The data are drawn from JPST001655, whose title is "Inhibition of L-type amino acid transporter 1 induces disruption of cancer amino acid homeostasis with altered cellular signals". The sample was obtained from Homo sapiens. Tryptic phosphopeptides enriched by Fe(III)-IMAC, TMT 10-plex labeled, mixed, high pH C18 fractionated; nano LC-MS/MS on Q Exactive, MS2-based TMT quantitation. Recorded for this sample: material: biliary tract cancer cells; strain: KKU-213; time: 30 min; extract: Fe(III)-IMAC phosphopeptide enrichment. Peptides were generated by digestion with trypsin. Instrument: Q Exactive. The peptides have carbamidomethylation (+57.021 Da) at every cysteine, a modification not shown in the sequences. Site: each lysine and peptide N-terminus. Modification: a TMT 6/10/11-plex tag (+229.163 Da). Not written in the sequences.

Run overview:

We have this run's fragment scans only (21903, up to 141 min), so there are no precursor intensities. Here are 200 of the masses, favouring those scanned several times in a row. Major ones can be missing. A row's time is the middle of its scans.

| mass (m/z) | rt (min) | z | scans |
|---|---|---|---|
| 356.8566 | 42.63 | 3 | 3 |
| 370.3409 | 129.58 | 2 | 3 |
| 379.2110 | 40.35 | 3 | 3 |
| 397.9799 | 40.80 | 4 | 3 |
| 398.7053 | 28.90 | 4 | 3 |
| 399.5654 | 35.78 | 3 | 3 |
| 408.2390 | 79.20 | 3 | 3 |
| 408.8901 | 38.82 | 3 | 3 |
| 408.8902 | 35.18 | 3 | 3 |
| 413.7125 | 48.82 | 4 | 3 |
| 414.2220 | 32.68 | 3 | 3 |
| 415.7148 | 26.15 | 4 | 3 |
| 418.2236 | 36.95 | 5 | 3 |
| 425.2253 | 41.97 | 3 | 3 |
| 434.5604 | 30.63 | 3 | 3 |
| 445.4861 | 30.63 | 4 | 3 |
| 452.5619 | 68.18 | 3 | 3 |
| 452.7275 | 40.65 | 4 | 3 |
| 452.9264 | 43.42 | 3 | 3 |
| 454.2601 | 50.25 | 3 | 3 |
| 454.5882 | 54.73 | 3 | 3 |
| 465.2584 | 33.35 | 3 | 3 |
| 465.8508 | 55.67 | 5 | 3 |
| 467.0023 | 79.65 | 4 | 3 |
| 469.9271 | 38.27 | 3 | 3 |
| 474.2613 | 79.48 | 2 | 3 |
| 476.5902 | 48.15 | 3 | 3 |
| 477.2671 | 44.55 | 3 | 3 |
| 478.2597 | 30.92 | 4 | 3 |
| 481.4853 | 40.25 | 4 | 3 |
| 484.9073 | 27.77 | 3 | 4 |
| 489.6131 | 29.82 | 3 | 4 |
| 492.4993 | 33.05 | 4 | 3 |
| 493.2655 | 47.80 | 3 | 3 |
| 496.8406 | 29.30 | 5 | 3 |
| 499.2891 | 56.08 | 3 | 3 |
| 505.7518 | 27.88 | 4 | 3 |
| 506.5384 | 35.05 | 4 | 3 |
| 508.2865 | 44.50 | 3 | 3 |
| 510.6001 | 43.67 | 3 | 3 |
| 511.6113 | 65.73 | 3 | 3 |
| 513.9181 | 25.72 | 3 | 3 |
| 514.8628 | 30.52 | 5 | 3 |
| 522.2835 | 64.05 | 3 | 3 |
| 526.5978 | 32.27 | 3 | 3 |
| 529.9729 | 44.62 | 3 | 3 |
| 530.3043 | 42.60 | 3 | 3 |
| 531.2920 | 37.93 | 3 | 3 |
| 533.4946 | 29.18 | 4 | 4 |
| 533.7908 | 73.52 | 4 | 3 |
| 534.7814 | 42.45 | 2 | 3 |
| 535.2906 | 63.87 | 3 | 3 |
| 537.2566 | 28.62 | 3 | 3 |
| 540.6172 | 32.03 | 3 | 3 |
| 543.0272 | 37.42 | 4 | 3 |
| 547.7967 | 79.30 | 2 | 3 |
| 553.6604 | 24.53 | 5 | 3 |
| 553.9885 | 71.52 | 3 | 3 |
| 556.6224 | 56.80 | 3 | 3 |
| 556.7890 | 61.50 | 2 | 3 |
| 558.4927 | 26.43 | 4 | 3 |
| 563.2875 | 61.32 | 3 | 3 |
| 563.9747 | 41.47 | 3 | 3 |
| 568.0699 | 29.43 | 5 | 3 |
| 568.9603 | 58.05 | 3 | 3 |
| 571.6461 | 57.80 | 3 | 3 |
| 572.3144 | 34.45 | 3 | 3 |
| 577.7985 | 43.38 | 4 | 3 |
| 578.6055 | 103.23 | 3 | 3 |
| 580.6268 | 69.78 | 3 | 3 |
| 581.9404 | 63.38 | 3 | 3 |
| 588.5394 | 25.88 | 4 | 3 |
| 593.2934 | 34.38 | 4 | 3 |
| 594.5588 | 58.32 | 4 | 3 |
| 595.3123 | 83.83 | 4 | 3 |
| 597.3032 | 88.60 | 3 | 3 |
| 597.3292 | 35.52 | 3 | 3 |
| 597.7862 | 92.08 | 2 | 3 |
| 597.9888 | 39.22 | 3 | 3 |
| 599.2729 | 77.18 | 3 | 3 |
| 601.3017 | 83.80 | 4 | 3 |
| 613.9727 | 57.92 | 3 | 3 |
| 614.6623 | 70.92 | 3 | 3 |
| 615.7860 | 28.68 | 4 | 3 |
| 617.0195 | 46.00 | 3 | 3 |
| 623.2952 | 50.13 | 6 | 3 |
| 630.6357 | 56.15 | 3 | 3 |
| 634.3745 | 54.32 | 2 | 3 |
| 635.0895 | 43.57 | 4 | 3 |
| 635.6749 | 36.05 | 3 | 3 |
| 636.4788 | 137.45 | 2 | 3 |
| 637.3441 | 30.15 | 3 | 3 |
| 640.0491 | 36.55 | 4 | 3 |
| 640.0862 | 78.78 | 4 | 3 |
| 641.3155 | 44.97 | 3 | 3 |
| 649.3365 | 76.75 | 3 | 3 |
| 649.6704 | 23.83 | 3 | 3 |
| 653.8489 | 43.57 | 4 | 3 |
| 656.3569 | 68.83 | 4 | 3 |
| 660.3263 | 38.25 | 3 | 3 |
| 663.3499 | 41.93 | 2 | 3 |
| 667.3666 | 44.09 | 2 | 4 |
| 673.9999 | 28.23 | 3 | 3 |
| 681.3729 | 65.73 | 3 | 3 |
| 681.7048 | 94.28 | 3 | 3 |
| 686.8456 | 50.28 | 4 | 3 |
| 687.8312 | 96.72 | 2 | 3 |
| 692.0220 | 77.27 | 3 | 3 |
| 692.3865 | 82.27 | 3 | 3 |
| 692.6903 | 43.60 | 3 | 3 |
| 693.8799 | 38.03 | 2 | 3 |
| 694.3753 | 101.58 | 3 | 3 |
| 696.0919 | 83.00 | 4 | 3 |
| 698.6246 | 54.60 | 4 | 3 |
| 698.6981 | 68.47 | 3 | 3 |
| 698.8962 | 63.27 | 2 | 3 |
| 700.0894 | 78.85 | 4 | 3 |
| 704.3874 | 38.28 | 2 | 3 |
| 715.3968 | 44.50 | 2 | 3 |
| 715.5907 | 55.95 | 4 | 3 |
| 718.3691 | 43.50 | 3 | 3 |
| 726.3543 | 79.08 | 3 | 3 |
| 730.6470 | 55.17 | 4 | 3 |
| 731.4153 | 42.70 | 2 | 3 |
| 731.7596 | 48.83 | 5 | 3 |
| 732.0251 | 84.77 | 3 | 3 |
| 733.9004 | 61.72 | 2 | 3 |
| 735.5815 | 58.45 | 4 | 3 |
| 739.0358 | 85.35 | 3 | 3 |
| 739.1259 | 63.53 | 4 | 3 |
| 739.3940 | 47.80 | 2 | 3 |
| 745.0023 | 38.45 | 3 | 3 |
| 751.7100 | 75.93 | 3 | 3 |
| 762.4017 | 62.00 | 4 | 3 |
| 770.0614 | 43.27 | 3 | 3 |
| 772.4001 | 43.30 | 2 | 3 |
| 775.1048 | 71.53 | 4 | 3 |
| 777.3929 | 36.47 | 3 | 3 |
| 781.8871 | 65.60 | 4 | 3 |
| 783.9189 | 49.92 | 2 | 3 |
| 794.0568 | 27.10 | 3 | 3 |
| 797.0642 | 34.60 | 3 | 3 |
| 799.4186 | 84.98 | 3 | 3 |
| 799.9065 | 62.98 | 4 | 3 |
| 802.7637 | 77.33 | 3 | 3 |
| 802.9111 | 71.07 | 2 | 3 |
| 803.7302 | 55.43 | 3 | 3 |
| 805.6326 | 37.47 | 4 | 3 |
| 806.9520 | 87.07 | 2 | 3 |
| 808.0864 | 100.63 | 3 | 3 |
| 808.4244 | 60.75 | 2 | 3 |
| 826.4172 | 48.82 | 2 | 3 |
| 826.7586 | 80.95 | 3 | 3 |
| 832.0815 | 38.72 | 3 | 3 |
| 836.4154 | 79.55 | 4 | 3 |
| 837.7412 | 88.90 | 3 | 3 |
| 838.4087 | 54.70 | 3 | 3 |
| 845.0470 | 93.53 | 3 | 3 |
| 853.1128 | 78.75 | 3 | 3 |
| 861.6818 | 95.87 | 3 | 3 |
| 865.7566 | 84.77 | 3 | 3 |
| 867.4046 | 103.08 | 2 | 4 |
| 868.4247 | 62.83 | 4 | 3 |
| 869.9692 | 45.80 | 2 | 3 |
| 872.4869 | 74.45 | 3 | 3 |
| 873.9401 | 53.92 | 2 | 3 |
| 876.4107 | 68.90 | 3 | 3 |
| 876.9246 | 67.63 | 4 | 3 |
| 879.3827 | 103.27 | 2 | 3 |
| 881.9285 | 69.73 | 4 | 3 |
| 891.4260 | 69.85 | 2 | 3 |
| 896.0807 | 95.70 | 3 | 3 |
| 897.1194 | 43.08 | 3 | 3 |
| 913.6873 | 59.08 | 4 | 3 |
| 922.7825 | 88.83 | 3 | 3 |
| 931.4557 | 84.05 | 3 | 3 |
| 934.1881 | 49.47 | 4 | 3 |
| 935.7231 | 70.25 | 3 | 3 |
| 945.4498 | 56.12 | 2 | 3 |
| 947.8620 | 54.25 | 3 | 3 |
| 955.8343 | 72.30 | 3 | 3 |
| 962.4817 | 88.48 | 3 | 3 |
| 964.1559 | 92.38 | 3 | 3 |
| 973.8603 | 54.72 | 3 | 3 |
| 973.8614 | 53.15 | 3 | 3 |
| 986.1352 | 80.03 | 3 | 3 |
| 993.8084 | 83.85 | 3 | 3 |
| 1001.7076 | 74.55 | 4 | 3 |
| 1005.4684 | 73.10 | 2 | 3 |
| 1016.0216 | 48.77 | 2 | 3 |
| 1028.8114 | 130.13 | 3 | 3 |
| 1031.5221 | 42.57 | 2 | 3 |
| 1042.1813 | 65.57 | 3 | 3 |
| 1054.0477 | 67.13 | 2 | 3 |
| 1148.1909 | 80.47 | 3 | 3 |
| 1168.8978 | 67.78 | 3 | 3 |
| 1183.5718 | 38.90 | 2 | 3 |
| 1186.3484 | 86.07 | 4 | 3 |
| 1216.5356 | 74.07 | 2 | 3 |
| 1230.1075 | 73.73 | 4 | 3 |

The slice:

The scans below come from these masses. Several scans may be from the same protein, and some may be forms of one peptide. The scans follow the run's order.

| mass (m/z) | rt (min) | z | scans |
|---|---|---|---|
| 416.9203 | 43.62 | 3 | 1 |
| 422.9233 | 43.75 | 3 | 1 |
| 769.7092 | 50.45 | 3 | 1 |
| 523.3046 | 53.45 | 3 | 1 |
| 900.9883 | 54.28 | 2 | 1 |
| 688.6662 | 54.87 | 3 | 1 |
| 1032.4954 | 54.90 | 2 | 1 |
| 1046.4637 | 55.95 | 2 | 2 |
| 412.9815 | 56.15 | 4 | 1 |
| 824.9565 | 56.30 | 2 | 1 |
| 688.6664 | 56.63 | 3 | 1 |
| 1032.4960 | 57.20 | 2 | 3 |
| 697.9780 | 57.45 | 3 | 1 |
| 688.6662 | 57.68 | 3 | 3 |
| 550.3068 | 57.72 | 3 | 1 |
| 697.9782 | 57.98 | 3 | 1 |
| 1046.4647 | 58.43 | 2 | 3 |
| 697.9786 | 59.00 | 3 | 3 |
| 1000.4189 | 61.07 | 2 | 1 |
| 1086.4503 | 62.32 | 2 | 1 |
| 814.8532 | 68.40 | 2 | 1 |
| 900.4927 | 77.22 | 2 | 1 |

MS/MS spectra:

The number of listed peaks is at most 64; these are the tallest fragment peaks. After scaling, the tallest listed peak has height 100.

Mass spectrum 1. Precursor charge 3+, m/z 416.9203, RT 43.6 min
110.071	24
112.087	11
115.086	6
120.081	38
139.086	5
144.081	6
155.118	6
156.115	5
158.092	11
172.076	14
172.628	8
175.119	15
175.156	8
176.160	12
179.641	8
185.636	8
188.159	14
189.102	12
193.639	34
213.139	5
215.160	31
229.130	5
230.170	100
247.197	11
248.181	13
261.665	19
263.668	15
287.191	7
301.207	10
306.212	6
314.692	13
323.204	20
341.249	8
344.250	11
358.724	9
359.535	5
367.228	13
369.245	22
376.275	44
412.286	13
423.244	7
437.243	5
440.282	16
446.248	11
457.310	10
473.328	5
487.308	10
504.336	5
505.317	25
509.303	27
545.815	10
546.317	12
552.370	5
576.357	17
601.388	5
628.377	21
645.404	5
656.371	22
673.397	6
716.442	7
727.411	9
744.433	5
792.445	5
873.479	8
Identified fragments: y1 +K (376.275); y2 +E (505.317); y3 +A (576.357); y5 +S[-18.0106]F (792.445); b1(2+) +R (193.639); b2 +A (457.310); b3(2+) +S[-18.0106] (263.668); b4 +F (673.397); b5 +A (744.433); b6 +E (873.479); b6(2+) (437.243); y2-H2O (487.308); y6-H2O(2+) (423.244); b2-NH3 (440.282); b3-NH3 (509.303); b4-NH3 (656.371); b5-NH3 (727.411); a4 (645.404); a5 (716.442); R-NH3 immonium (112.087); F immonium (120.081); whole tag (230.170)
Best candidate: RAS[-18.0106]FAEK (prob. 0.90)
From: Plectin (PLEC, Q15149)

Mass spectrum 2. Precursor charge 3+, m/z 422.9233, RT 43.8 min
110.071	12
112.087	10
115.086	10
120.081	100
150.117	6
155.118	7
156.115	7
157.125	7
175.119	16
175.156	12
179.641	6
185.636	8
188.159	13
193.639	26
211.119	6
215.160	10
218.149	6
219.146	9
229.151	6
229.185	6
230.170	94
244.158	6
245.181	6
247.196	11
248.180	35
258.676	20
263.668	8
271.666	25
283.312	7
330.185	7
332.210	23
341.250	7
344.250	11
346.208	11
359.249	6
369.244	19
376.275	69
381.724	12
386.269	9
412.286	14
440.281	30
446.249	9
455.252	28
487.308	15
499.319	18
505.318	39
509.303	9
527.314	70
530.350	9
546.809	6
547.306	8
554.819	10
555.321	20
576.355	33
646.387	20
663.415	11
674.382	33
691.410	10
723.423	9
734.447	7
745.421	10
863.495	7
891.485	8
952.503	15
Relative to scan 1, the neutral mass is about 18.01 Da heavier. Shared peaks include scan 1's b1(2+), y1, y2 and y3. Moved by the same mass, divided by the ion's charge: that scan's b4 to 691.410, b6 to 891.485, b6(2+) to 446.249.
Identified fragments: y1 +K (376.275); y2 +E (505.318); y3 +A (576.355); y4 +F (723.423); b1 +R (386.269); b1(2+) (193.639); b4 +ASF (691.410); b4(2+) (346.208); b5(2+) +A (381.724); b6 +E (891.485); b6(2+) (446.249); y1-NH3 (359.249); y2-H2O (487.308); y2-H2O(2+) (244.158); b2-NH3 (440.281); b3-NH3 (527.314); b3-H2O(2+) (263.668); b4-NH3 (674.382); b5-NH3 (745.421); a4 (663.415); a6 (863.495); R-NH3 immonium (112.087); F immonium (120.081); whole tag (230.170)
Best candidate: RASFAEK (prob. 0.99)
From: Plectin (PLEC, Q15149)

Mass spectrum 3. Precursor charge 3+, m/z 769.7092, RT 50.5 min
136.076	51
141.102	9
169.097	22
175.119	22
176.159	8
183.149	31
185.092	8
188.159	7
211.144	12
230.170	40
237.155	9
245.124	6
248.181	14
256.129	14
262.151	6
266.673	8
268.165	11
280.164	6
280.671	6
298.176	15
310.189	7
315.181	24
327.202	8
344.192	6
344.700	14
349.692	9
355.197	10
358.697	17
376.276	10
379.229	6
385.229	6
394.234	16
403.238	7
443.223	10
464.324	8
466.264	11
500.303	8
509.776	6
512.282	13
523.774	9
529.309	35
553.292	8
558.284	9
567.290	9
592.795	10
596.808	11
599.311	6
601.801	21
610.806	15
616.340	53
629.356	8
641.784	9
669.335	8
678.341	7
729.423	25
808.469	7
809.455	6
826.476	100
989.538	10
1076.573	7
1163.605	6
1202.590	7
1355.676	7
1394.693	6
Identified fragments: y1 +R (175.119); y2 +S (262.151); y5 +PAV (529.309); y6 +S (616.340); y7 +I (729.423); y8 +P (826.476); y9 +Y (989.538); y10 +S (1076.573); y11 +S (1163.605); y13(2+) +SS (669.335); y14 +G (1394.693); b2(2+) +SR (237.155); b3(2+) +S (280.671); y2-NH3 (245.124); y3-NH3 (344.192); y5-NH3 (512.282); y6-NH3 (599.311); y8-H2O (808.469); y8-NH3 (809.455); b4-H3PO4 (629.356); b4-H3PO4(2+) (315.181); b5-H3PO4(2+) (358.697); b9-H3PO4(2+) (523.774); b10-H3PO4(2+) (567.290); b11-H3PO4(2+) (610.806); internal PA-CO (141.102); internal PA (169.097); internal PI-CO (183.149); internal SP (185.092); internal PI (211.144); internal SPA (256.129); internal PAV (268.165); internal PIS-H2O (280.164); internal PIS (298.176); internal SPAV (355.197); internal PISPA (466.264); Y immonium (136.076); whole tag (230.170)
Best candidate: SRSS[+79.9663]SVGSSSSYPISPAVSR (prob. 0.80); SRS[+79.9663]SSVGSSSSYPISPAVSR (prob. 0.05); S[+79.9663]RSSSVGSSSSYPISPAVSR (prob. 0.05)
From: Plectin (PLEC, Q15149)

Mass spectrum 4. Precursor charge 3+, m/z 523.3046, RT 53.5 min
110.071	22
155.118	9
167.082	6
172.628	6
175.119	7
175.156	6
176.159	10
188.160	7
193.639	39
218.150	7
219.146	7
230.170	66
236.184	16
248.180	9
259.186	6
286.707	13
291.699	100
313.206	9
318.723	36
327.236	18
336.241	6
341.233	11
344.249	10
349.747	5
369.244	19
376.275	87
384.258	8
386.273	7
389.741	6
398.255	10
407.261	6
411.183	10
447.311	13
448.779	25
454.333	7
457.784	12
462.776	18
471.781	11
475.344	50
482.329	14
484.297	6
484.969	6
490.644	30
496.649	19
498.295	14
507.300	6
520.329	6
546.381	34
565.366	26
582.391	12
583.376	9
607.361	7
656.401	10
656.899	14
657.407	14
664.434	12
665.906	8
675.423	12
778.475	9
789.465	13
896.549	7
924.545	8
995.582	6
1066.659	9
Identified fragments: y1 +K (376.275); y2 +V (475.344); y3 +A (546.381); y4 +E (675.423); y5 +N (789.465); b1 +R (386.273); b1(2+) (193.639); y4-H2O (657.407); b2-NH3 (482.329); b3-H3PO4 (582.391); b3-H3PO4(2+) (291.699); b4-H3PO4(2+) (341.233); b5-H3PO4(2+) (398.255); b6-H3PO4 (924.545); b6-H3PO4(2+) (462.776); b7-H3PO4 (995.582); b7-H3PO4(2+) (498.295); p-H3PO4(3+) (490.644); whole tag (230.170)
Best candidate: RLT[+79.9663]VNEAVK (prob. 0.99)
From: Plectin (PLEC, Q15149)

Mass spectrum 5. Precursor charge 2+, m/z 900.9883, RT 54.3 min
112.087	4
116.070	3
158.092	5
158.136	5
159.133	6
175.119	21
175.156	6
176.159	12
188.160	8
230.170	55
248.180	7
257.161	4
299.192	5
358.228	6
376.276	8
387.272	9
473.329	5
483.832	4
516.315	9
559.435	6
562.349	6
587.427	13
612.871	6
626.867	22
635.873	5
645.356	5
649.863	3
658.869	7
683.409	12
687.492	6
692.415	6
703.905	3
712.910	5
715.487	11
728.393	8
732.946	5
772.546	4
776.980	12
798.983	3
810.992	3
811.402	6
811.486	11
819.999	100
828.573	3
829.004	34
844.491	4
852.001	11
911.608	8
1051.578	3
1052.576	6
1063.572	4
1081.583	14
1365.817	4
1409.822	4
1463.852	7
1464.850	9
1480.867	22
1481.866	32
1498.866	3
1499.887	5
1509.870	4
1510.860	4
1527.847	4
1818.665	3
Identified fragments: y1 +R (175.119); y3 +LV (387.272); y4 +E (516.315); y5 +E (645.356); b1 +K (587.427); b2 +Q (715.487); b3 +I (828.573); y1-NH3 (158.092); y2-NH3 (257.161); y6-CH4SO (728.393); b4-H3PO4 (911.608); b7-H3PO4(2+) (658.869); a1 (559.435); a2 (687.492); p-H3PO4(2+) (852.001); R-NH3 immonium (112.087); whole tag (230.170)
Best candidate: KQIT[+79.9663]M[+15.9949]EELVR (prob. 0.99)
From: Plectin (PLEC, Q15149)

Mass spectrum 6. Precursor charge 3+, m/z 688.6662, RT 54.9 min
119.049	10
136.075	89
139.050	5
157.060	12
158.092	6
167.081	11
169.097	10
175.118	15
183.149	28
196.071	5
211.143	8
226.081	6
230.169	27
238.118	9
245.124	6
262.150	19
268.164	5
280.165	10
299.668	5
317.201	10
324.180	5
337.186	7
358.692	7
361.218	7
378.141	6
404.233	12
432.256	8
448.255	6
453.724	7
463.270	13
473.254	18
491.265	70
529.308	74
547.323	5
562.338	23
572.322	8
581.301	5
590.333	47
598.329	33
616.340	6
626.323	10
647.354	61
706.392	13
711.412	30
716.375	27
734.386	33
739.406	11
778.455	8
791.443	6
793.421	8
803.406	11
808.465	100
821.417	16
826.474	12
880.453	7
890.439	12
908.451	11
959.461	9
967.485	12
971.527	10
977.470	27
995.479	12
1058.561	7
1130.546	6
Identified fragments: y1 +R (175.118); y2 +S (262.150); y3 +V (361.218); y4 +A (432.256); y5 +P (529.308); y8(2+) +PIS[+79.9663] (453.724); b1 +S (317.201); b2 +S (404.233); b3 +S (491.265); b4 +V (590.333); b5 +G (647.354); b6 +S (734.386); b7 +S (821.417); b8 +S (908.451); b9 +S (995.479); y1-NH3 (158.092); y2-NH3 (245.124); y6-H3PO4 (598.329); y6-H3PO4(2+) (299.668); y7-H3PO4 (711.412); y8-H3PO4 (808.465); y9-H3PO4 (971.527); y10-H3PO4 (1058.561); b3-H2O (473.254); b4-H2O (572.322); b6-H2O (716.375); b7-H2O (803.406); b8-H2O (890.439); b9-H2O (977.470); a3 (463.270); a4 (562.338); a6 (706.392); a7 (793.421); a8 (880.453); a9 (967.485); internal PA (169.097); internal PI-CO (183.149); internal PI (211.143); internal PAV (268.164); internal PIS[+79.9663] (378.141); Y immonium (136.075); whole tag (230.169)
Best candidate: SSSVGSSSSYPIS[+79.9663]PAVSR (prob. 0.99)
From: Plectin (PLEC, Q15149)

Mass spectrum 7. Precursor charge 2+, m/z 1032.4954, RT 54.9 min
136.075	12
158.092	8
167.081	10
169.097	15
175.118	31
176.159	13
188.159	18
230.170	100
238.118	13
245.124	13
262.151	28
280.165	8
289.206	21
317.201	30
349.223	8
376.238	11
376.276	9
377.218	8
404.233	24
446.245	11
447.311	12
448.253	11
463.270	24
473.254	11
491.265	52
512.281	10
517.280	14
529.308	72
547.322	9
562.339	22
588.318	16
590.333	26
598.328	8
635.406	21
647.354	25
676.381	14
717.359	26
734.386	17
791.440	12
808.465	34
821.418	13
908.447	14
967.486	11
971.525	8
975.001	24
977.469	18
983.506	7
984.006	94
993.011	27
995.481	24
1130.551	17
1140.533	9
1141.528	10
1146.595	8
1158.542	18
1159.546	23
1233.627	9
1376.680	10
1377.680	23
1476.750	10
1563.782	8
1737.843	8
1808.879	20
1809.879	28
Same neutral mass as scan 6, at another charge and at about the same time. Shared peaks include that scan's b5, b6, b7, b8, b9, y1, y2 and y5.
Identified fragments: y1 +R (175.118); y2 +S (262.151); y5 +PAV (529.308); b1 +S (317.201); b2 +S (404.233); b3 +S (491.265); b4 +V (590.333); b5 +G (647.354); b6 +S (734.386); b7 +S (821.418); b8 +S (908.447); b9 +S (995.481); b10 +Y (1158.542); y1-NH3 (158.092); y2-NH3 (245.124); y5-NH3 (512.281); y6-H3PO4 (598.328); y8-H3PO4 (808.465); y9-H3PO4 (971.525); y14-H3PO4 (1376.680); b3-H2O (473.254); b9-H2O (977.469); b10-H2O (1140.533); a1 (289.206); a2 (376.238); a3 (463.270); a4 (562.339); a9 (967.486); a10 (1130.551); p-H3PO4(2+) (983.506); internal PA (169.097); Y immonium (136.075); whole tag (230.170); b10-H2O M+1 (1141.528); b10 M+1 (1159.546)
Best candidate: SSSVGSSSSYPIS[+79.9663]PAVSR (prob. 0.99)
From: Plectin (PLEC, Q15149)

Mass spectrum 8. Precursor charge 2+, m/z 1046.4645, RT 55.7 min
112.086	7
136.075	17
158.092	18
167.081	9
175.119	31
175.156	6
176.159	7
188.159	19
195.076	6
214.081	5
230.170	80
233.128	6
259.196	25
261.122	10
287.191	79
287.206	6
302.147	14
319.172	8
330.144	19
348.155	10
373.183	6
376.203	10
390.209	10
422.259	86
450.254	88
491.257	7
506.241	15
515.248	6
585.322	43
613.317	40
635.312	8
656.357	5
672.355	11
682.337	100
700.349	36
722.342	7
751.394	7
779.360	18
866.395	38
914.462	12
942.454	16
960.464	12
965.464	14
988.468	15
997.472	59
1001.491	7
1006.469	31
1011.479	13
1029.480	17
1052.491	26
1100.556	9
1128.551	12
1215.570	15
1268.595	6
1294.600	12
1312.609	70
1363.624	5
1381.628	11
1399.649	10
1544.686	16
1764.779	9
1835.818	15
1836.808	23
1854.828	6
Identified fragments: y1 +R (175.119); y3 +GS (319.172); y4 +A (390.209); y5 +T (491.257); y7 +GS (635.312); y8 +S (722.342); y9 +G (779.360); y10 +S (866.395); y11 +V (965.464); y12 +S (1052.491); y14 +PY (1312.609); b1 +G (287.191); b2 +Y (450.254); b3 +Y (613.317); y1-NH3 (158.092); y3-NH3 (302.147); y4-NH3 (373.183); y14-H2O (1294.600); y15-H3PO4 (1381.628); y16-H3PO4 (1544.686); b4-H3PO4 (682.337); b6-H3PO4 (942.454); b7-H3PO4 (1029.480); b8-H3PO4 (1128.551); a1 (259.196); a2 (422.259); a3 (585.322); p-H3PO4(2+) (997.472); internal PY-CO (233.128); internal PY (261.122); internal PYS-H2O (330.144); internal PYS (348.155); R-NH3 immonium (112.086); Y immonium (136.075); whole tag (230.170)
Best candidate: GYYS[+79.9663]PYSVSGSGSTAGSR (prob. 0.85); GYYSPYS[+79.9663]VSGSGSTAGSR (prob. 0.15)
From: Plectin (PLEC, Q15149)

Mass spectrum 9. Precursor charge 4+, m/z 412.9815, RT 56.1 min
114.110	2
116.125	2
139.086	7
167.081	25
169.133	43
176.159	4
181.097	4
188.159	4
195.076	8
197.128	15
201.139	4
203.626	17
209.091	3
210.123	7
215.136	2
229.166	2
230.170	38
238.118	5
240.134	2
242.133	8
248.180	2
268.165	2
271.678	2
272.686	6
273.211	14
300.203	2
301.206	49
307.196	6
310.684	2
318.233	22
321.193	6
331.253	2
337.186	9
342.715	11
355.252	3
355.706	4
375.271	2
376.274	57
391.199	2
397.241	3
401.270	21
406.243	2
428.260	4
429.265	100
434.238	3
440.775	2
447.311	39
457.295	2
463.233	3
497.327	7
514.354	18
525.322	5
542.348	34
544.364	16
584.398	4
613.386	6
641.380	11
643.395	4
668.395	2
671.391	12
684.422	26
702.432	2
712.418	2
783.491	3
Identified fragments: y1 +K (376.274); y2 +A (447.311); y3 +P (544.364); y3(2+) (272.686); b1 +A (301.206); b2 +Q (429.265); b3 +L (542.348); b4 +E (671.391); y4-H3PO4 (613.386); y4-H3PO4(2+) (307.196); y5-H3PO4 (684.422); y5-H3PO4(2+) (342.715); y6-H3PO4 (783.491); y7-H3PO4(2+) (440.775); b3-NH3 (525.322); a1 (273.211); a2 (401.270); a3 (514.354); a4 (643.395); internal PV-CO (169.133); internal PV (197.128); internal PVA (268.165); whole tag (230.170)
Best candidate: AQLEPVAS[+79.9663]PAK (prob. 0.99)
From: Plectin (PLEC, Q15149)

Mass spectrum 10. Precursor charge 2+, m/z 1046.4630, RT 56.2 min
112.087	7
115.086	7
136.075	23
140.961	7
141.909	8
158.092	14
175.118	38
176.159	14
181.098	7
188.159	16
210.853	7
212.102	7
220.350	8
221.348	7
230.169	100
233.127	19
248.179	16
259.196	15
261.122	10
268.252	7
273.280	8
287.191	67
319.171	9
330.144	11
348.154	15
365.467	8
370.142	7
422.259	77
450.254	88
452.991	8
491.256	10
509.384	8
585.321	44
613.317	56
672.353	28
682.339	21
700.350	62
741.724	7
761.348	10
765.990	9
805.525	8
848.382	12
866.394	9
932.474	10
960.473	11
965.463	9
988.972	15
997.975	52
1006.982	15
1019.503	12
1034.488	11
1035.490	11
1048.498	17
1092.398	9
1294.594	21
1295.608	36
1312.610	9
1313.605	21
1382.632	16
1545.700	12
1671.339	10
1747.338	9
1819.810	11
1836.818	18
Same precursor as scan 8. A modification may sit on another residue here, which would move the fragments between the two sites. Recurring here: scan 8's b1, b2, b3, y1, y3, y5, y10 and y11.
Identified fragments: y1 +R (175.118); y3 +GS (319.171); y5 +TA (491.256); y10 (866.394); y11 +V (965.463); b1 +G (287.191); b2 +Y (450.254); b3 +Y (613.317); b4 +S (700.350); b6 +PY (960.473); y1-NH3 (158.092); y9-H2O (761.348); y10-H2O (848.382); y12-H3PO4 (1034.488); y14-H3PO4 (1294.594); b4-H2O (682.339); a1 (259.196); a2 (422.259); a3 (585.321); a4 (672.353); a6 (932.474); internal PY-CO (233.127); internal PY (261.122); internal YSP-H2O (330.144); internal YSP (348.154); R-NH3 immonium (112.087); Y immonium (136.075); whole tag (230.169); y12-H3PO4 M+1 (1035.490)
Best candidate: GYYSPYS[+79.9663]VSGSGSTAGSR (prob. 0.95)
From: Plectin (PLEC, Q15149)

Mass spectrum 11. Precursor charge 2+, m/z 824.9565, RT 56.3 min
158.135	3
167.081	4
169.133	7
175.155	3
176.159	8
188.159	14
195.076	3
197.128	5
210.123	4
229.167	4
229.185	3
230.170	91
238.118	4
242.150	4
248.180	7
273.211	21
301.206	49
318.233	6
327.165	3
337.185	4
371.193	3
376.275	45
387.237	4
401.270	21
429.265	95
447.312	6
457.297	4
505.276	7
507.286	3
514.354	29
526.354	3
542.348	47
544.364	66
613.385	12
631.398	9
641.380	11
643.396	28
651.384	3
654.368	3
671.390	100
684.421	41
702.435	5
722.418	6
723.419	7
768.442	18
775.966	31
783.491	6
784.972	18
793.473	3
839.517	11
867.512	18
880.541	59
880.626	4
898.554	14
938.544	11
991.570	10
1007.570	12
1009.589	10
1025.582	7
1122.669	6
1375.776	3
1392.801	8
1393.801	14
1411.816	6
Same neutral mass as scan 9, in a different charge state and at about the same time. Shared peaks include scan 9's b1, b2, b3, b4, y1, y2 and y3.
Identified fragments: y1 +K (376.275); y2 +A (447.312); y3 +P (544.364); b1 +A (301.206); b2 +Q (429.265); b3 +L (542.348); b4 +E (671.390); b5 +P (768.442); b6 +V (867.512); b7 +A (938.544); y3-H2O (526.354); y4-H3PO4 (613.385); y5-H3PO4 (684.421); y6-H3PO4 (783.491); y7-H3PO4 (880.541); y8-H3PO4 (1009.589); y9-H3PO4 (1122.669); b4-NH3 (654.368); b8-H3PO4 (1007.570); a1 (273.211); a2 (401.270); a3 (514.354); a4 (643.396); a6 (839.517); p-H3PO4(2+) (775.966); internal PV-CO (169.133); internal PV (197.128); internal QL (242.150); internal QLE (371.193); whole tag (230.170)
Best candidate: AQLEPVAS[+79.9663]PAK (prob. 0.99)
From: Plectin (PLEC, Q15149)

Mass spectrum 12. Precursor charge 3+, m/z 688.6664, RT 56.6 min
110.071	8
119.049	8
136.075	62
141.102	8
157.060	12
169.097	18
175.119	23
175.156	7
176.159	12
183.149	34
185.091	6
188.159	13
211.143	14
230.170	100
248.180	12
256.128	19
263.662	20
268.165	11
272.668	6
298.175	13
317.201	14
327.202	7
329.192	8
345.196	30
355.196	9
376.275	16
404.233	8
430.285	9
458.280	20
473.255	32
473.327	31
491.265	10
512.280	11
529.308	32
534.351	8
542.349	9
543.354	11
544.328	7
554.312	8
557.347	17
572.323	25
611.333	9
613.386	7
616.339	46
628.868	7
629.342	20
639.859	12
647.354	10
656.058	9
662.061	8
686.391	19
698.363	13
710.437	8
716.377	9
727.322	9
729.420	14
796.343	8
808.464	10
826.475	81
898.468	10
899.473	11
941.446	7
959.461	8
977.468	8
The same precursor as scan 6, but 2 min later. A modification may sit on another residue here, which would move the fragments between the two sites. Recurring here: scan 6's b1, b2, y1 and y5.
Identified fragments: y1 +R (175.119); y5 (529.308); y6 +S (616.339); y7 +I (729.420); y8 +P (826.475); b1 +S (317.201); b2 +S (404.233); b5 +S[+79.9663]VG (727.322); y5-NH3 (512.280); y8-H2O (808.464); b3-H3PO4 (473.255); b4-H3PO4 (572.323); b5-H3PO4 (629.342); b6-H3PO4 (716.377); b6-H2O (796.343); b9-H3PO4 (977.468); internal SPA (256.128); internal PAV (268.165); internal PIS (298.175); internal SPAV (355.196); Y immonium (136.075); whole tag (230.170)
Best candidate: SSS[+79.9663]VGSSSSYPISPAVSR (prob. 0.60); SSSVGS[+79.9663]SSSYPISPAVSR (prob. 0.25); SSSVGSS[+79.9663]SSYPISPAVSR (prob. 0.05); none of these (prob. 0.10)
From: Plectin (PLEC, Q15149)

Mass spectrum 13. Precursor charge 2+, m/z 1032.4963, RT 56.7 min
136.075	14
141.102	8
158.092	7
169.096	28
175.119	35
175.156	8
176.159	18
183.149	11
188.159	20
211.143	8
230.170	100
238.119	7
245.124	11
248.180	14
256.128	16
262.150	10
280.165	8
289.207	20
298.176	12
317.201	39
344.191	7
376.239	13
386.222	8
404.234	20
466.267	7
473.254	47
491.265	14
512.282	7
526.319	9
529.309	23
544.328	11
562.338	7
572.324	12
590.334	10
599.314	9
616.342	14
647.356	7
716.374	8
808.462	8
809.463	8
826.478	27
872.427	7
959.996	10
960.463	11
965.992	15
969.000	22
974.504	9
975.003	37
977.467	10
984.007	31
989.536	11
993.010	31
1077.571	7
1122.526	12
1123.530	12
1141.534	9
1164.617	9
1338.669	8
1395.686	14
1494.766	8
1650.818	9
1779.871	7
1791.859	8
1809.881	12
Same neutral mass as scan 6, at another charge, but 2 min later. A modification may sit on another residue here, which would move the fragments between the two sites. Shared peaks include scan 6's b1, b2, b3, b4, b5, y1, y2 and y5.
Identified fragments: y1 +R (175.119); y2 +S (262.150); y5 +PAV (529.309); y6 +S (616.342); y8 +PI (826.478); y9 +Y (989.536); b1 +S (317.201); b2 +S (404.234); b3 +S (491.265); b4 +V (590.334); b5 +G (647.356); y1-NH3 (158.092); y2-NH3 (245.124); y3-NH3 (344.191); y5-NH3 (512.282); y6-NH3 (599.314); y8-H2O (808.462); b2-H2O (386.222); b3-H2O (473.254); b4-H2O (572.324); b6-H3PO4 (716.374); b9-H3PO4 (977.467); a1 (289.207); a2 (376.239); a4 (562.338); internal PA-CO (141.102); internal PA (169.096); internal PI-CO (183.149); internal PI (211.143); internal SPA-H2O (238.119); internal SPA (256.128); internal PIS-H2O (280.165); internal PIS (298.176); internal PISPA (466.267); Y immonium (136.075); whole tag (230.170)
Best candidate: SSSVGS[+79.9663]SSSYPISPAVSR (prob. 0.55); SSSVGSS[+79.9663]SSYPISPAVSR (prob. 0.15); SSSVGSSSS[+79.9663]YPISPAVSR (prob. 0.15); SSSVGSSS[+79.9663]SYPISPAVSR (prob. 0.15)
From: Plectin (PLEC, Q15149)

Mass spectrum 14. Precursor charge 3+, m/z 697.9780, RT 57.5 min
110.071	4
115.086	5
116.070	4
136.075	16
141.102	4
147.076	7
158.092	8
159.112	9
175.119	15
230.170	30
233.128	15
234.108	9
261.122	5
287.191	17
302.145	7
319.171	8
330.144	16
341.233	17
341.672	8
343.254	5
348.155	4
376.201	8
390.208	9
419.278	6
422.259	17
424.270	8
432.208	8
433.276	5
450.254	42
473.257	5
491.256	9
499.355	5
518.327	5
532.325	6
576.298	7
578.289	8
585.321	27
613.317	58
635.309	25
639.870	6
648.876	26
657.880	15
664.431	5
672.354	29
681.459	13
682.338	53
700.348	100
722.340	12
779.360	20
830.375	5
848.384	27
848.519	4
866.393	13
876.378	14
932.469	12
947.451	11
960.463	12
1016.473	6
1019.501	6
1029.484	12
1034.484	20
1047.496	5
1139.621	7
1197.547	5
Same neutral mass as scan 10, at another charge. A modification may sit on another residue here, which would move the fragments between the two sites. The peaks in common include that scan's b1, b2, b3, b4, b6, y1, y3 and y5.
Identified fragments: y1 +R (175.119); y3 +GS (319.171); y4 +A (390.208); y5 +T (491.256); y6 +S (578.289); y7 +G (635.309); y8 +S (722.340); y9 +G (779.360); b1 +G (287.191); b2 +Y (450.254); b3 +Y (613.317); b4 +S (700.348); b6 +PY (960.463); b7 +S (1047.496); y1-NH3 (158.092); y3-NH3 (302.145); y10-H3PO4 (848.384); y11-H3PO4 (947.451); y12-H3PO4 (1034.484); y13-H3PO4 (1197.547); b4-H2O (682.338); b7-H2O (1029.484); a2 (422.259); a3 (585.321); a4 (672.354); a6 (932.469); a7 (1019.501); internal PY-CO (233.128); internal PY (261.122); internal YSP-H2O (330.144); internal YSP (348.155); Y immonium (136.075); whole tag (230.170)
Best candidate: GYYSPYSVS[+79.9663]GSGSTAGSR (prob. 0.95)
From: Plectin (PLEC, Q15149)

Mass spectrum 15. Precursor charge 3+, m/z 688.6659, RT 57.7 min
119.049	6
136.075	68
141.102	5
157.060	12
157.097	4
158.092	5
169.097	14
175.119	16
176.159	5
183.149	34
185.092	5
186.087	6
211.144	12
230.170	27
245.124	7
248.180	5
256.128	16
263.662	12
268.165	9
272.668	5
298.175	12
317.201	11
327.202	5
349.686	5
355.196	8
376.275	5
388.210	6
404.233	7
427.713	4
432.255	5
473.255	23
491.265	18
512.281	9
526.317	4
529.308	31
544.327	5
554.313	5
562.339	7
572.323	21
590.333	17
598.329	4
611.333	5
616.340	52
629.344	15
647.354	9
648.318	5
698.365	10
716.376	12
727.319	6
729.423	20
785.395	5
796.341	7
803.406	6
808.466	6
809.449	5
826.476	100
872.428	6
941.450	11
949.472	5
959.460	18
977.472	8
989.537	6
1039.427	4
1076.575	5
The same neutral mass as scan 7, at another charge, but 3 min later. A modification may sit on another residue here, which would move the fragments between the two sites. Recurring here: that scan's b1, b2, b3, b4, b5, y1 and y5.
Identified fragments: y1 +R (175.119); y4 +AVS (432.255); y5 +P (529.308); y6 +S (616.340); y7 +I (729.423); y8 +P (826.476); y9 +Y (989.537); y10 +S (1076.575); b1 +S (317.201); b2 +S (404.233); b3 +S (491.265); b4 +V (590.333); b5 +G (647.354); y1-NH3 (158.092); y2-NH3 (245.124); y5-NH3 (512.281); y6-H2O (598.329); y8-H2O (808.466); y8-NH3 (809.449); b3-H2O (473.255); b4-H2O (572.323); b5-H2O (629.344); b6-H3PO4 (716.376); b6-H2O (796.341); b7-H3PO4 (803.406); b9-H3PO4 (977.472); a4 (562.339); internal PA-CO (141.102); internal VG (157.097); internal PA (169.097); internal PI-CO (183.149); internal SP (185.092); internal PI (211.144); internal SPA (256.128); internal PAV (268.165); internal PIS (298.175); internal SPAV (355.196); Y immonium (136.075); whole tag (230.170)
Best candidate: SSSVGS[+79.9663]SSSYPISPAVSR (prob. 0.75); SSSVGSS[+79.9663]SSYPISPAVSR (prob. 0.15)
From: Plectin (PLEC, Q15149)

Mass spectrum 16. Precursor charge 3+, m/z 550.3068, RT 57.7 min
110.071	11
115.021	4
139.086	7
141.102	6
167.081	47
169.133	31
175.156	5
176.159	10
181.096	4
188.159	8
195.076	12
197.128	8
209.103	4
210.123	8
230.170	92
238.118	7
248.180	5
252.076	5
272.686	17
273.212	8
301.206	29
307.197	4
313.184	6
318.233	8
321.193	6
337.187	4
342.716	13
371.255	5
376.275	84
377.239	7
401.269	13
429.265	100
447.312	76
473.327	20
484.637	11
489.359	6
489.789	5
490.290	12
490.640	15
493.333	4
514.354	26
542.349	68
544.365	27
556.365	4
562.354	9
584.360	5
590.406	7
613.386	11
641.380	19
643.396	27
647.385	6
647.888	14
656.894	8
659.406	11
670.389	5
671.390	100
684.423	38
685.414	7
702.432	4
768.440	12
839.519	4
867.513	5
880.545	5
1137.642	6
Same neutral mass as scan 11, in a different charge state. The peaks in common include that scan's b2, b3, b4, b5, b6, y1, y2 and y3.
Identified fragments: y1 +K (376.275); y2 +A (447.312); y3 +P (544.365); y3(2+) (272.686); b1 +A (301.206); b2 +Q (429.265); b3 +L (542.349); b4 +E (671.390); b5 +P (768.440); b6 +V (867.513); y4-H3PO4 (613.386); y4-H3PO4(2+) (307.197); y5-H3PO4 (684.423); y5-H3PO4(2+) (342.716); y7-H3PO4 (880.545); a1 (273.212); a2 (401.269); a3 (514.354); a4 (643.396); a6 (839.519); internal PV-CO (169.133); internal PV (197.128); whole tag (230.170)
Best candidate: AQLEPVAS[+79.9663]PAK (prob. 0.99)
From: Plectin (PLEC, Q15149)

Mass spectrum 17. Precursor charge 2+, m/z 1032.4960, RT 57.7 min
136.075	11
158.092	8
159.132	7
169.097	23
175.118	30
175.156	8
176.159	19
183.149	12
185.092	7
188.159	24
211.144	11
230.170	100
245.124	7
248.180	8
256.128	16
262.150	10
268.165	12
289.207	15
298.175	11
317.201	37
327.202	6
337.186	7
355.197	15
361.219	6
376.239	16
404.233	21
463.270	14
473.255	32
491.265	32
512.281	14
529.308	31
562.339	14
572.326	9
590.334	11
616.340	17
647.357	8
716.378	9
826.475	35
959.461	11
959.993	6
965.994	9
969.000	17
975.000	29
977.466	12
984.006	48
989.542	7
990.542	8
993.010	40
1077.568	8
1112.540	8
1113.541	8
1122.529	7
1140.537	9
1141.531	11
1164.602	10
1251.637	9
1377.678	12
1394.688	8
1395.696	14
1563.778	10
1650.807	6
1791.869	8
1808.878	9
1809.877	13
The same neutral mass as scan 6, in a different charge state, but 3 min later. A modification may sit on another residue here, which would move the fragments between the two sites. The peaks in common include that scan's b2, b3, b4, b5, y1, y2, y3 and y5.
Identified fragments: y1 +R (175.118); y2 +S (262.150); y3 +V (361.219); y5 +PA (529.308); y6 +S (616.340); y8 +PI (826.475); y9 +Y (989.542); b1 +S (317.201); b2 +S (404.233); b3 +S (491.265); b4 +V (590.334); b5 +G (647.357); y1-NH3 (158.092); y2-NH3 (245.124); y5-NH3 (512.281); b3-H2O (473.255); b4-H2O (572.326); b6-H3PO4 (716.378); b9-H3PO4 (977.466); b10-H3PO4 (1140.537); a1 (289.207); a2 (376.239); a3 (463.270); a4 (562.339); internal PA (169.097); internal PI-CO (183.149); internal SP (185.092); internal PI (211.144); internal SPA (256.128); internal PAV (268.165); internal PIS (298.175); internal SPAV (355.197); Y immonium (136.075); whole tag (230.170); y9 M+1 (990.542); b10-H3PO4 M+1 (1141.531)
Best candidate: SSSVGS[+79.9663]SSSYPISPAVSR (prob. 0.55); SSSVGSS[+79.9663]SSYPISPAVSR (prob. 0.15); SSSVGSSS[+79.9663]SYPISPAVSR (prob. 0.15); SSSVGSSSS[+79.9663]YPISPAVSR (prob. 0.15)
From: Plectin (PLEC, Q15149)

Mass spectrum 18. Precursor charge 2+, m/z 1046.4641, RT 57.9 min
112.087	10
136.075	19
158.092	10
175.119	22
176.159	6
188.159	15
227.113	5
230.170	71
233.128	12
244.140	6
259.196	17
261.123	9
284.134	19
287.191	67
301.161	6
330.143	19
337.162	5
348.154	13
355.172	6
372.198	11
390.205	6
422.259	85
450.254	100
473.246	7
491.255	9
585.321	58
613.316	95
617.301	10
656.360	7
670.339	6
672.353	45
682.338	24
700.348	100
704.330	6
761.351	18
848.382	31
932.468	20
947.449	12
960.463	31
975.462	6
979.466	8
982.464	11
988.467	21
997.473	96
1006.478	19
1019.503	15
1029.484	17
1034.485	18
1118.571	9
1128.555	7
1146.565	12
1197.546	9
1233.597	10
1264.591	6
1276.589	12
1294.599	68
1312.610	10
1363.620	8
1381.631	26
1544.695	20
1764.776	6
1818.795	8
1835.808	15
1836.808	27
Identified fragments: y1 +R (175.119); b1 +G (287.191); b2 +Y (450.254); b3 +Y (613.316); b4 +S (700.348); b6 +PY (960.463); b8 +SV (1146.565); b9 +S (1233.597); y1-NH3 (158.092); y2-H3PO4 (244.140); y3-H3PO4 (301.161); y4-H3PO4 (372.198); y5-H3PO4 (473.246); y7-H3PO4 (617.301); y8-H3PO4 (704.330); y9-H3PO4 (761.351); y10-H3PO4 (848.382); y11-H3PO4 (947.449); y12-H3PO4 (1034.485); y13-H3PO4 (1197.546); y14-H3PO4 (1294.599); y15-H3PO4 (1381.631); y16-H3PO4 (1544.695); b4-H2O (682.338); b7-H2O (1029.484); b8-H2O (1128.555); a1 (259.196); a2 (422.259); a3 (585.321); a4 (672.353); a6 (932.468); a8 (1118.571); p-H3PO4(2+) (997.473); internal PY-CO (233.128); internal PY (261.123); internal YSP-H2O (330.143); internal YSP (348.154); R-NH3 immonium (112.087); Y immonium (136.075); whole tag (230.170)
Best candidate: GYYSPYSVSGSGSTAGS[+79.9663]R (prob. 0.45); GYYSPYSVSGSGS[+79.9663]TAGSR (prob. 0.35); GYYSPYSVSGS[+79.9663]GSTAGSR (prob. 0.20)
From: Plectin (PLEC, Q15149)

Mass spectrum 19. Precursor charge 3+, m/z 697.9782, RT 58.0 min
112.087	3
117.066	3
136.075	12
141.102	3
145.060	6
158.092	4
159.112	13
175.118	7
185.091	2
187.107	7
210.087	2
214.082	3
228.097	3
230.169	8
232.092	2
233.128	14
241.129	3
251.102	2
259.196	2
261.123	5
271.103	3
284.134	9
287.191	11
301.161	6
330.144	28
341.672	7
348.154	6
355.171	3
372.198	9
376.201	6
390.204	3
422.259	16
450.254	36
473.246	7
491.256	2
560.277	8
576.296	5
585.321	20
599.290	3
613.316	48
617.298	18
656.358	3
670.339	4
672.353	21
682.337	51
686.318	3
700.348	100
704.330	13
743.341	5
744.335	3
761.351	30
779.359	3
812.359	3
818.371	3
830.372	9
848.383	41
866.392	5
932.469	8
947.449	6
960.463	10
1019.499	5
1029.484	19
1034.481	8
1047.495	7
The same precursor as scan 14. A modification may sit on another residue here, which would move the fragments between the two sites. Recurring here: that scan's b2, b3, b4, b6, b7, y1, y4 and y5.
Identified fragments: y1 +R (175.118); y4 +AGS (390.204); y5 +T (491.256); b1 +G (287.191); b2 +Y (450.254); b3 +Y (613.316); b4 +S (700.348); b6 +PY (960.463); b7 +S (1047.495); y1-NH3 (158.092); y3-H2O (301.161); y4-H2O (372.198); y5-H2O (473.246); y6-H3PO4 (560.277); y7-H3PO4 (617.298); y8-H3PO4 (704.330); y9-H3PO4 (761.351); y10-H3PO4 (848.383); y11-H3PO4 (947.449); y12-H3PO4 (1034.481); b4-H2O (682.337); b7-H2O (1029.484); a1 (259.196); a2 (422.259); a3 (585.321); a4 (672.353); a6 (932.469); a7 (1019.499); internal SG-CO (117.066); internal SG (145.060); internal SV-CO (159.112); internal SP (185.091); internal SV (187.107); internal SGS-H2O (214.082); internal SGS (232.092); internal PY-CO (233.128); internal YS (251.102); internal PY (261.123); internal YSP-H2O (330.144); internal YSP (348.154); R-NH3 immonium (112.087); Y immonium (136.075); whole tag (230.169)
Best candidate: GYYSPYSVSGSGS[+79.9663]TAGSR (prob. 0.75); GYYSPYSVSGS[+79.9663]GSTAGSR (prob. 0.10); GYYSPYSVSGSGSTAGS[+79.9663]R (prob. 0.10)
From: Plectin (PLEC, Q15149)

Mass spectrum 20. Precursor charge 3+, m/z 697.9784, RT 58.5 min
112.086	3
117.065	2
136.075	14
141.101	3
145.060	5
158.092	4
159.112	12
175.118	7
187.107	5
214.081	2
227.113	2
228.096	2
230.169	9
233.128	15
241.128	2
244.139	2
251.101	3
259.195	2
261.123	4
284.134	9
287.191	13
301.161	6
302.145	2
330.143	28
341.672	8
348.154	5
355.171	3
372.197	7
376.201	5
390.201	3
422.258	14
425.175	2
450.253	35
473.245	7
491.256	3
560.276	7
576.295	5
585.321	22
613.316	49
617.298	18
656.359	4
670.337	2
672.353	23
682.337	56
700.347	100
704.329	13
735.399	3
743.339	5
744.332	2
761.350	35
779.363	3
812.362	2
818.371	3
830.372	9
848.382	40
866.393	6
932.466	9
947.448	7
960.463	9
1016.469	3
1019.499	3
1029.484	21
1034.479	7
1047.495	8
The same neutral mass as scan 8, in a different charge state, but 3 min later. A modification may sit on another residue here, which would move the fragments between the two sites. The peaks in common include that scan's b1, b2, b3, y1 and y5.
Identified fragments: y1 +R (175.118); y5 (491.256); b1 +G (287.191); b2 +Y (450.253); b3 +Y (613.316); b4 +S (700.347); b6 +PY (960.463); b7 +S (1047.495); y1-NH3 (158.092); y2-H2O (244.139); y3-H2O (301.161); y3-NH3 (302.145); y4-H2O (372.197); y5-H2O (473.245); y6-H3PO4 (560.276); y7-H3PO4 (617.298); y8-H3PO4 (704.329); y9-H3PO4 (761.350); y10-H3PO4 (848.382); y11-H3PO4 (947.448); y12-H3PO4 (1034.479); b4-H2O (682.337); b7-H2O (1029.484); a1 (259.195); a2 (422.258); a3 (585.321); a4 (672.353); a6 (932.466); a7 (1019.499); internal SG-CO (117.065); internal SG (145.060); internal SV-CO (159.112); internal SV (187.107); internal PY-CO (233.128); internal YS (251.101); internal PY (261.123); internal YSP-H2O (330.143); internal YSP (348.154); R-NH3 immonium (112.086); Y immonium (136.075); whole tag (230.169)
Best candidate: GYYSPYSVSGSGS[+79.9663]TAGSR (prob. 0.80); GYYSPYSVSGS[+79.9663]GSTAGSR (prob. 0.10); GYYSPYSVSGSGSTAGS[+79.9663]R (prob. 0.05)
From: Plectin (PLEC, Q15149)

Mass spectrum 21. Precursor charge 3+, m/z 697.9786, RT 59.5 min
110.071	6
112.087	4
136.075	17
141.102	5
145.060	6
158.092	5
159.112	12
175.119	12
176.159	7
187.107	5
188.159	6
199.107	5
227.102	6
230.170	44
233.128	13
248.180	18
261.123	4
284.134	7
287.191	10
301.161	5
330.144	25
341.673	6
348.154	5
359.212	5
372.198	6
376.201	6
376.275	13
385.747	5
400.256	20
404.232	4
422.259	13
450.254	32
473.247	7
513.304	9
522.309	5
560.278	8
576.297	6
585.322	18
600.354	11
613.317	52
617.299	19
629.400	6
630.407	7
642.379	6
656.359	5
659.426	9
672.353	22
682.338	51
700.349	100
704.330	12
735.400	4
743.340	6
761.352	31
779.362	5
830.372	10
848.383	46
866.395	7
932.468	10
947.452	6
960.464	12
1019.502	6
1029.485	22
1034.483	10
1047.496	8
Same neutral mass as scan 8, at another charge, but 4 min later. A modification may sit on another residue here, which would move the fragments between the two sites. The peaks in common include scan 8's b1, b2, b3 and y1.
Identified fragments: y1 +R (175.119); b1 +G (287.191); b2 +Y (450.254); b3 +Y (613.317); b4 +S (700.349); b6 +PY (960.464); b7 +S (1047.496); y1-NH3 (158.092); y3-H3PO4 (301.161); y4-H3PO4 (372.198); y5-H3PO4 (473.247); y6-H3PO4 (560.278); y7-H3PO4 (617.299); y8-H3PO4 (704.330); y9-H3PO4 (761.352); y10-H3PO4 (848.383); y11-H3PO4 (947.452); y12-H3PO4 (1034.483); b4-H2O (682.338); b7-H2O (1029.485); a2 (422.259); a3 (585.322); a4 (672.353); a6 (932.468); a7 (1019.502); internal SG (145.060); internal SV-CO (159.112); internal SV (187.107); internal PY-CO (233.128); internal PY (261.123); internal YSP-H2O (330.144); internal YSP (348.154); R-NH3 immonium (112.087); Y immonium (136.075); whole tag (230.170)
Best candidate: GYYSPYSVSGSGSTAGS[+79.9663]R (prob. 0.75); GYYSPYSVSGSGS[+79.9663]TAGSR (prob. 0.20)
From: Plectin (PLEC, Q15149)

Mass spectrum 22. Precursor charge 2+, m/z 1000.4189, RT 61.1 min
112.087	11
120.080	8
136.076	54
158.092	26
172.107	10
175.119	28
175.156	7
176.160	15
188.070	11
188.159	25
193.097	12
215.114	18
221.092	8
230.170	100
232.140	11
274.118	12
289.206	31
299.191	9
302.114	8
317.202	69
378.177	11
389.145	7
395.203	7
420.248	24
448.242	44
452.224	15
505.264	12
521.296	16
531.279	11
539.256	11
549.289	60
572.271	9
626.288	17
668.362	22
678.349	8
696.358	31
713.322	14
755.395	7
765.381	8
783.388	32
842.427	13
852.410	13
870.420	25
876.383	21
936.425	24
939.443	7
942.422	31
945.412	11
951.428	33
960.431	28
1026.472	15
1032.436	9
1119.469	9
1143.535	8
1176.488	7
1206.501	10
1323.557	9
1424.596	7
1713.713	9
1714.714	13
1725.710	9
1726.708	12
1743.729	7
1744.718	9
Identified fragments: y1 +R (175.119); y2 +G (232.140); y3 +Y (395.203); y4 +G (452.224); y5 +S (539.256); y6 +S (626.288); y7 +S (713.322); y8 +Y (876.383); b1 +S (317.202); b2 +M (448.242); b3 +T (549.289); b4 +F (696.358); b5 +S (783.388); b6 +S (870.420); y1-NH3 (158.092); y2-NH3 (215.114); y3-NH3 (378.177); y9-H3PO4 (945.412); y10-H3PO4 (1032.436); y11-H3PO4 (1119.469); y12-H3PO4 (1206.501); b3-H2O (531.279); b4-H2O (678.349); b5-H2O (765.381); b6-H2O (852.410); b7-H2O (939.443); b8-H3PO4 (1026.472); a1 (289.206); a2 (420.248); a3 (521.296); a4 (668.362); a5 (755.395); a6 (842.427); p-H3PO4(2+) (951.428); internal GY-CO (193.097); internal GY (221.092); R-NH3 immonium (112.087); F immonium (120.080); Y immonium (136.076); whole tag (230.170)
Best candidate: SMTFSSSS[+79.9663]YSSSGYGR (prob. 0.90); SMTFSSS[+79.9663]SYSSSGYGR (prob. 0.10)
From: Plectin (PLEC, Q15149)

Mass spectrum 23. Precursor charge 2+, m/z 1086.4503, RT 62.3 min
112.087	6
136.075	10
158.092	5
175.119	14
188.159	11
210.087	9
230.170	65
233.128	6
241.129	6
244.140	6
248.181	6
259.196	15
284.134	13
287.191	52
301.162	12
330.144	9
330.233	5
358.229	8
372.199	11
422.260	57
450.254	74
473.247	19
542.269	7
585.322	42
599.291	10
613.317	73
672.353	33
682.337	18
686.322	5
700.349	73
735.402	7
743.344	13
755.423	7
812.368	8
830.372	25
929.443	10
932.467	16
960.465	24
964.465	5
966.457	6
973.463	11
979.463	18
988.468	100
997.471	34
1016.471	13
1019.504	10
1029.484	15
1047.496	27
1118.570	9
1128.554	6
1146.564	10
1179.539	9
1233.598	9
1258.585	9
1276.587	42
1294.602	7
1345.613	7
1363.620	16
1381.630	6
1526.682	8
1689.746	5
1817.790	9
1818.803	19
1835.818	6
Identified fragments: y1 +R (175.119); b1 +G (287.191); b2 +Y (450.254); b3 +Y (613.317); b4 +S (700.349); b6 +PY (960.465); b7 +S (1047.496); b8 +V (1146.564); b9 +S (1233.598); y1-NH3 (158.092); y2-H3PO4 (244.140); y3-H3PO4 (301.162); y4-H3PO4 (372.199); y5-H3PO4 (473.247); b4-H2O (682.337); b7-H2O (1029.484); b8-H2O (1128.554); a1 (259.196); a2 (422.260); a3 (585.322); a4 (672.353); a6 (932.467); a7 (1019.504); a8 (1118.570); R-NH3 immonium (112.087); Y immonium (136.075); whole tag (230.170)
Best candidate: GYYSPYSVSGS[+79.9663]GSTAGS[+79.9663]R (prob. 0.45); GYYSPYSVSGSGS[+79.9663]TAGS[+79.9663]R (prob. 0.45)
From: Plectin (PLEC, Q15149)

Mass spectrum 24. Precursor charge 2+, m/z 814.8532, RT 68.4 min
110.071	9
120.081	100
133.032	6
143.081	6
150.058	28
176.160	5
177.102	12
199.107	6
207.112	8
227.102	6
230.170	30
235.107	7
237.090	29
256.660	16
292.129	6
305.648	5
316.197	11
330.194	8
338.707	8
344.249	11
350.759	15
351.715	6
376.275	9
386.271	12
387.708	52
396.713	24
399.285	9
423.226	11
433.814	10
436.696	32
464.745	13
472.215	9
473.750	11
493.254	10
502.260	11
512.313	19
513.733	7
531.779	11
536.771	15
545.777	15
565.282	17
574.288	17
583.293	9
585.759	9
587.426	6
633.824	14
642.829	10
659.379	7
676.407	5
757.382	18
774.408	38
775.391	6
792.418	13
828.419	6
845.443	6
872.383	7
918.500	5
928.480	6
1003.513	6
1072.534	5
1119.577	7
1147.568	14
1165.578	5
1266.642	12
Identified fragments: y1 +M (150.058); y2 +S (237.090); b1 +R (386.271); b5 (872.383); b6(2+) +A (472.215); b3-H3PO4 (512.313); b4-H3PO4 (659.379); b5-H3PO4 (774.408); b6-H3PO4 (845.443); b6-H3PO4(2+) (423.226); b7-H3PO4(2+) (473.750); b7-H2O(2+) (513.733); b8-H3PO4 (1003.513); b8-H3PO4(2+) (502.260); b9-H3PO4(2+) (545.777); b9-H2O(2+) (585.759); b10-H3PO4 (1147.568); b10-H3PO4(2+) (574.288); internal FS-CO (207.112); internal FS (235.107); internal SGF (292.129); F immonium (120.081); whole tag (230.170)
Best candidate: RGS[+79.9663]FDATGSGFSM (prob. 0.70); none of these (prob. 0.30)
From: Plectin (PLEC, Q15149), if the peptide is right

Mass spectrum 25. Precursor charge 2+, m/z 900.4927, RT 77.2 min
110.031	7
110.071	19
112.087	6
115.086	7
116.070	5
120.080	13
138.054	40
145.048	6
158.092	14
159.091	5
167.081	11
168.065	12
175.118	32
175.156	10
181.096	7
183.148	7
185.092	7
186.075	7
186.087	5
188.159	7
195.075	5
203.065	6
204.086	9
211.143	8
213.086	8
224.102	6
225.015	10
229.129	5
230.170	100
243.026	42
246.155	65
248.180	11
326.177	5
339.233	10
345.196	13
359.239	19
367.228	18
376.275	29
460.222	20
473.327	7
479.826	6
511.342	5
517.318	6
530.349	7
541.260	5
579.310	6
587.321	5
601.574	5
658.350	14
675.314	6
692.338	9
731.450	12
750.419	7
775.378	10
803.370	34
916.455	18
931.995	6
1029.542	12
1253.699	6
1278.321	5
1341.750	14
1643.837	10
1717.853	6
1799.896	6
Identified fragments: y1 +R (175.118); y2 +A (246.155); y6 (658.350); b1 +D (345.196); b2 +D (460.222); b5 +GTG (675.314); b6 +Q (803.370); b7 +L (916.455); b8 +L (1029.542); y1-NH3 (158.092); y2-NH3 (229.129); a6 (775.378); R-NH3 immonium (112.087); whole tag (230.170)
Best candidate: DDGTGQLLLPLSDAR (prob. 0.99)
From: Plectin (PLEC, Q15149)

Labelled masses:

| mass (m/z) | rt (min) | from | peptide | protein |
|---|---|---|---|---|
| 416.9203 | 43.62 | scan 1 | RAS[-18.0106]FAEK | PLEC |
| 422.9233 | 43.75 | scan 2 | RASFAEK | PLEC |
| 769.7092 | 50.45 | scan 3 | SRSS[+79.9663]SVGSSSSYPISPAVSR (site uncertain) | PLEC |
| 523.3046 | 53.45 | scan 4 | RLT[+79.9663]VNEAVK | PLEC |
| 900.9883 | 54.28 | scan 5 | KQIT[+79.9663]M[+15.9949]EELVR | PLEC |
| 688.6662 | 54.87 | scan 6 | SSSVGSSSSYPIS[+79.9663]PAVSR | PLEC |
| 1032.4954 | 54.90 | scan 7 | SSSVGSSSSYPIS[+79.9663]PAVSR | PLEC |
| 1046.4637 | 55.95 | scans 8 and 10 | GYYSPYS[+79.9663]VSGSGSTAGSR | PLEC |
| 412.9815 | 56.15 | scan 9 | AQLEPVAS[+79.9663]PAK | PLEC |
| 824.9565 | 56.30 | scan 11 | AQLEPVAS[+79.9663]PAK | PLEC |
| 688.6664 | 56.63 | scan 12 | SSS[+79.9663]VGSSSSYPISPAVSR (site uncertain) | PLEC |
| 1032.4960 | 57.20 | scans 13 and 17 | SSSVGS[+79.9663]SSSYPISPAVSR (site uncertain) | PLEC |
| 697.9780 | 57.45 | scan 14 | GYYSPYSVS[+79.9663]GSGSTAGSR | PLEC |
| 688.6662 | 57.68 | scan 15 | SSSVGS[+79.9663]SSSYPISPAVSR (site uncertain) | PLEC |
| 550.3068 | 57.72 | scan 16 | AQLEPVAS[+79.9663]PAK | PLEC |
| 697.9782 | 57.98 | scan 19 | GYYSPYSVSGSGS[+79.9663]TAGSR (site uncertain) | PLEC |
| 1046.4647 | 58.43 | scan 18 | GYYSPYSVSGSGSTAGS[+79.9663]R (site uncertain) | PLEC |
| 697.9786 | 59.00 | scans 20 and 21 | GYYSPYSVSGSGS[+79.9663]TAGSR (site uncertain) | PLEC |
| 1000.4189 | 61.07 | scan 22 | SMTFSSSS[+79.9663]YSSSGYGR (site uncertain) | PLEC |
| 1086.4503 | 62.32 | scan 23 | GYYSPYSVSGS[+79.9663]GSTAGS[+79.9663]R (site uncertain) | PLEC |
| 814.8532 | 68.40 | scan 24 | RGS[+79.9663]FDATGSGFSM (uncertain) | PLEC, if the peptide is right |
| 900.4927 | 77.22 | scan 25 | DDGTGQLLLPLSDAR | PLEC |

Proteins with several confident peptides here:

- Scans 1, 2, 3, 4, 5, 6, 7, 8, 9, 10, 11, 12, 13, 14, 15, 16, 17, 18, 19, 20, 21, 22, 23 and 25: 9 peptides of Plectin (PLEC, Q15149). These scans cover residues 1428-1438, 1719-1725, 2884-2892, 4004-4018, 4027-4036, 4382-4401, 4610-4627 and 4651-4666 of its 4684 residues. Scan 24 may belong here too.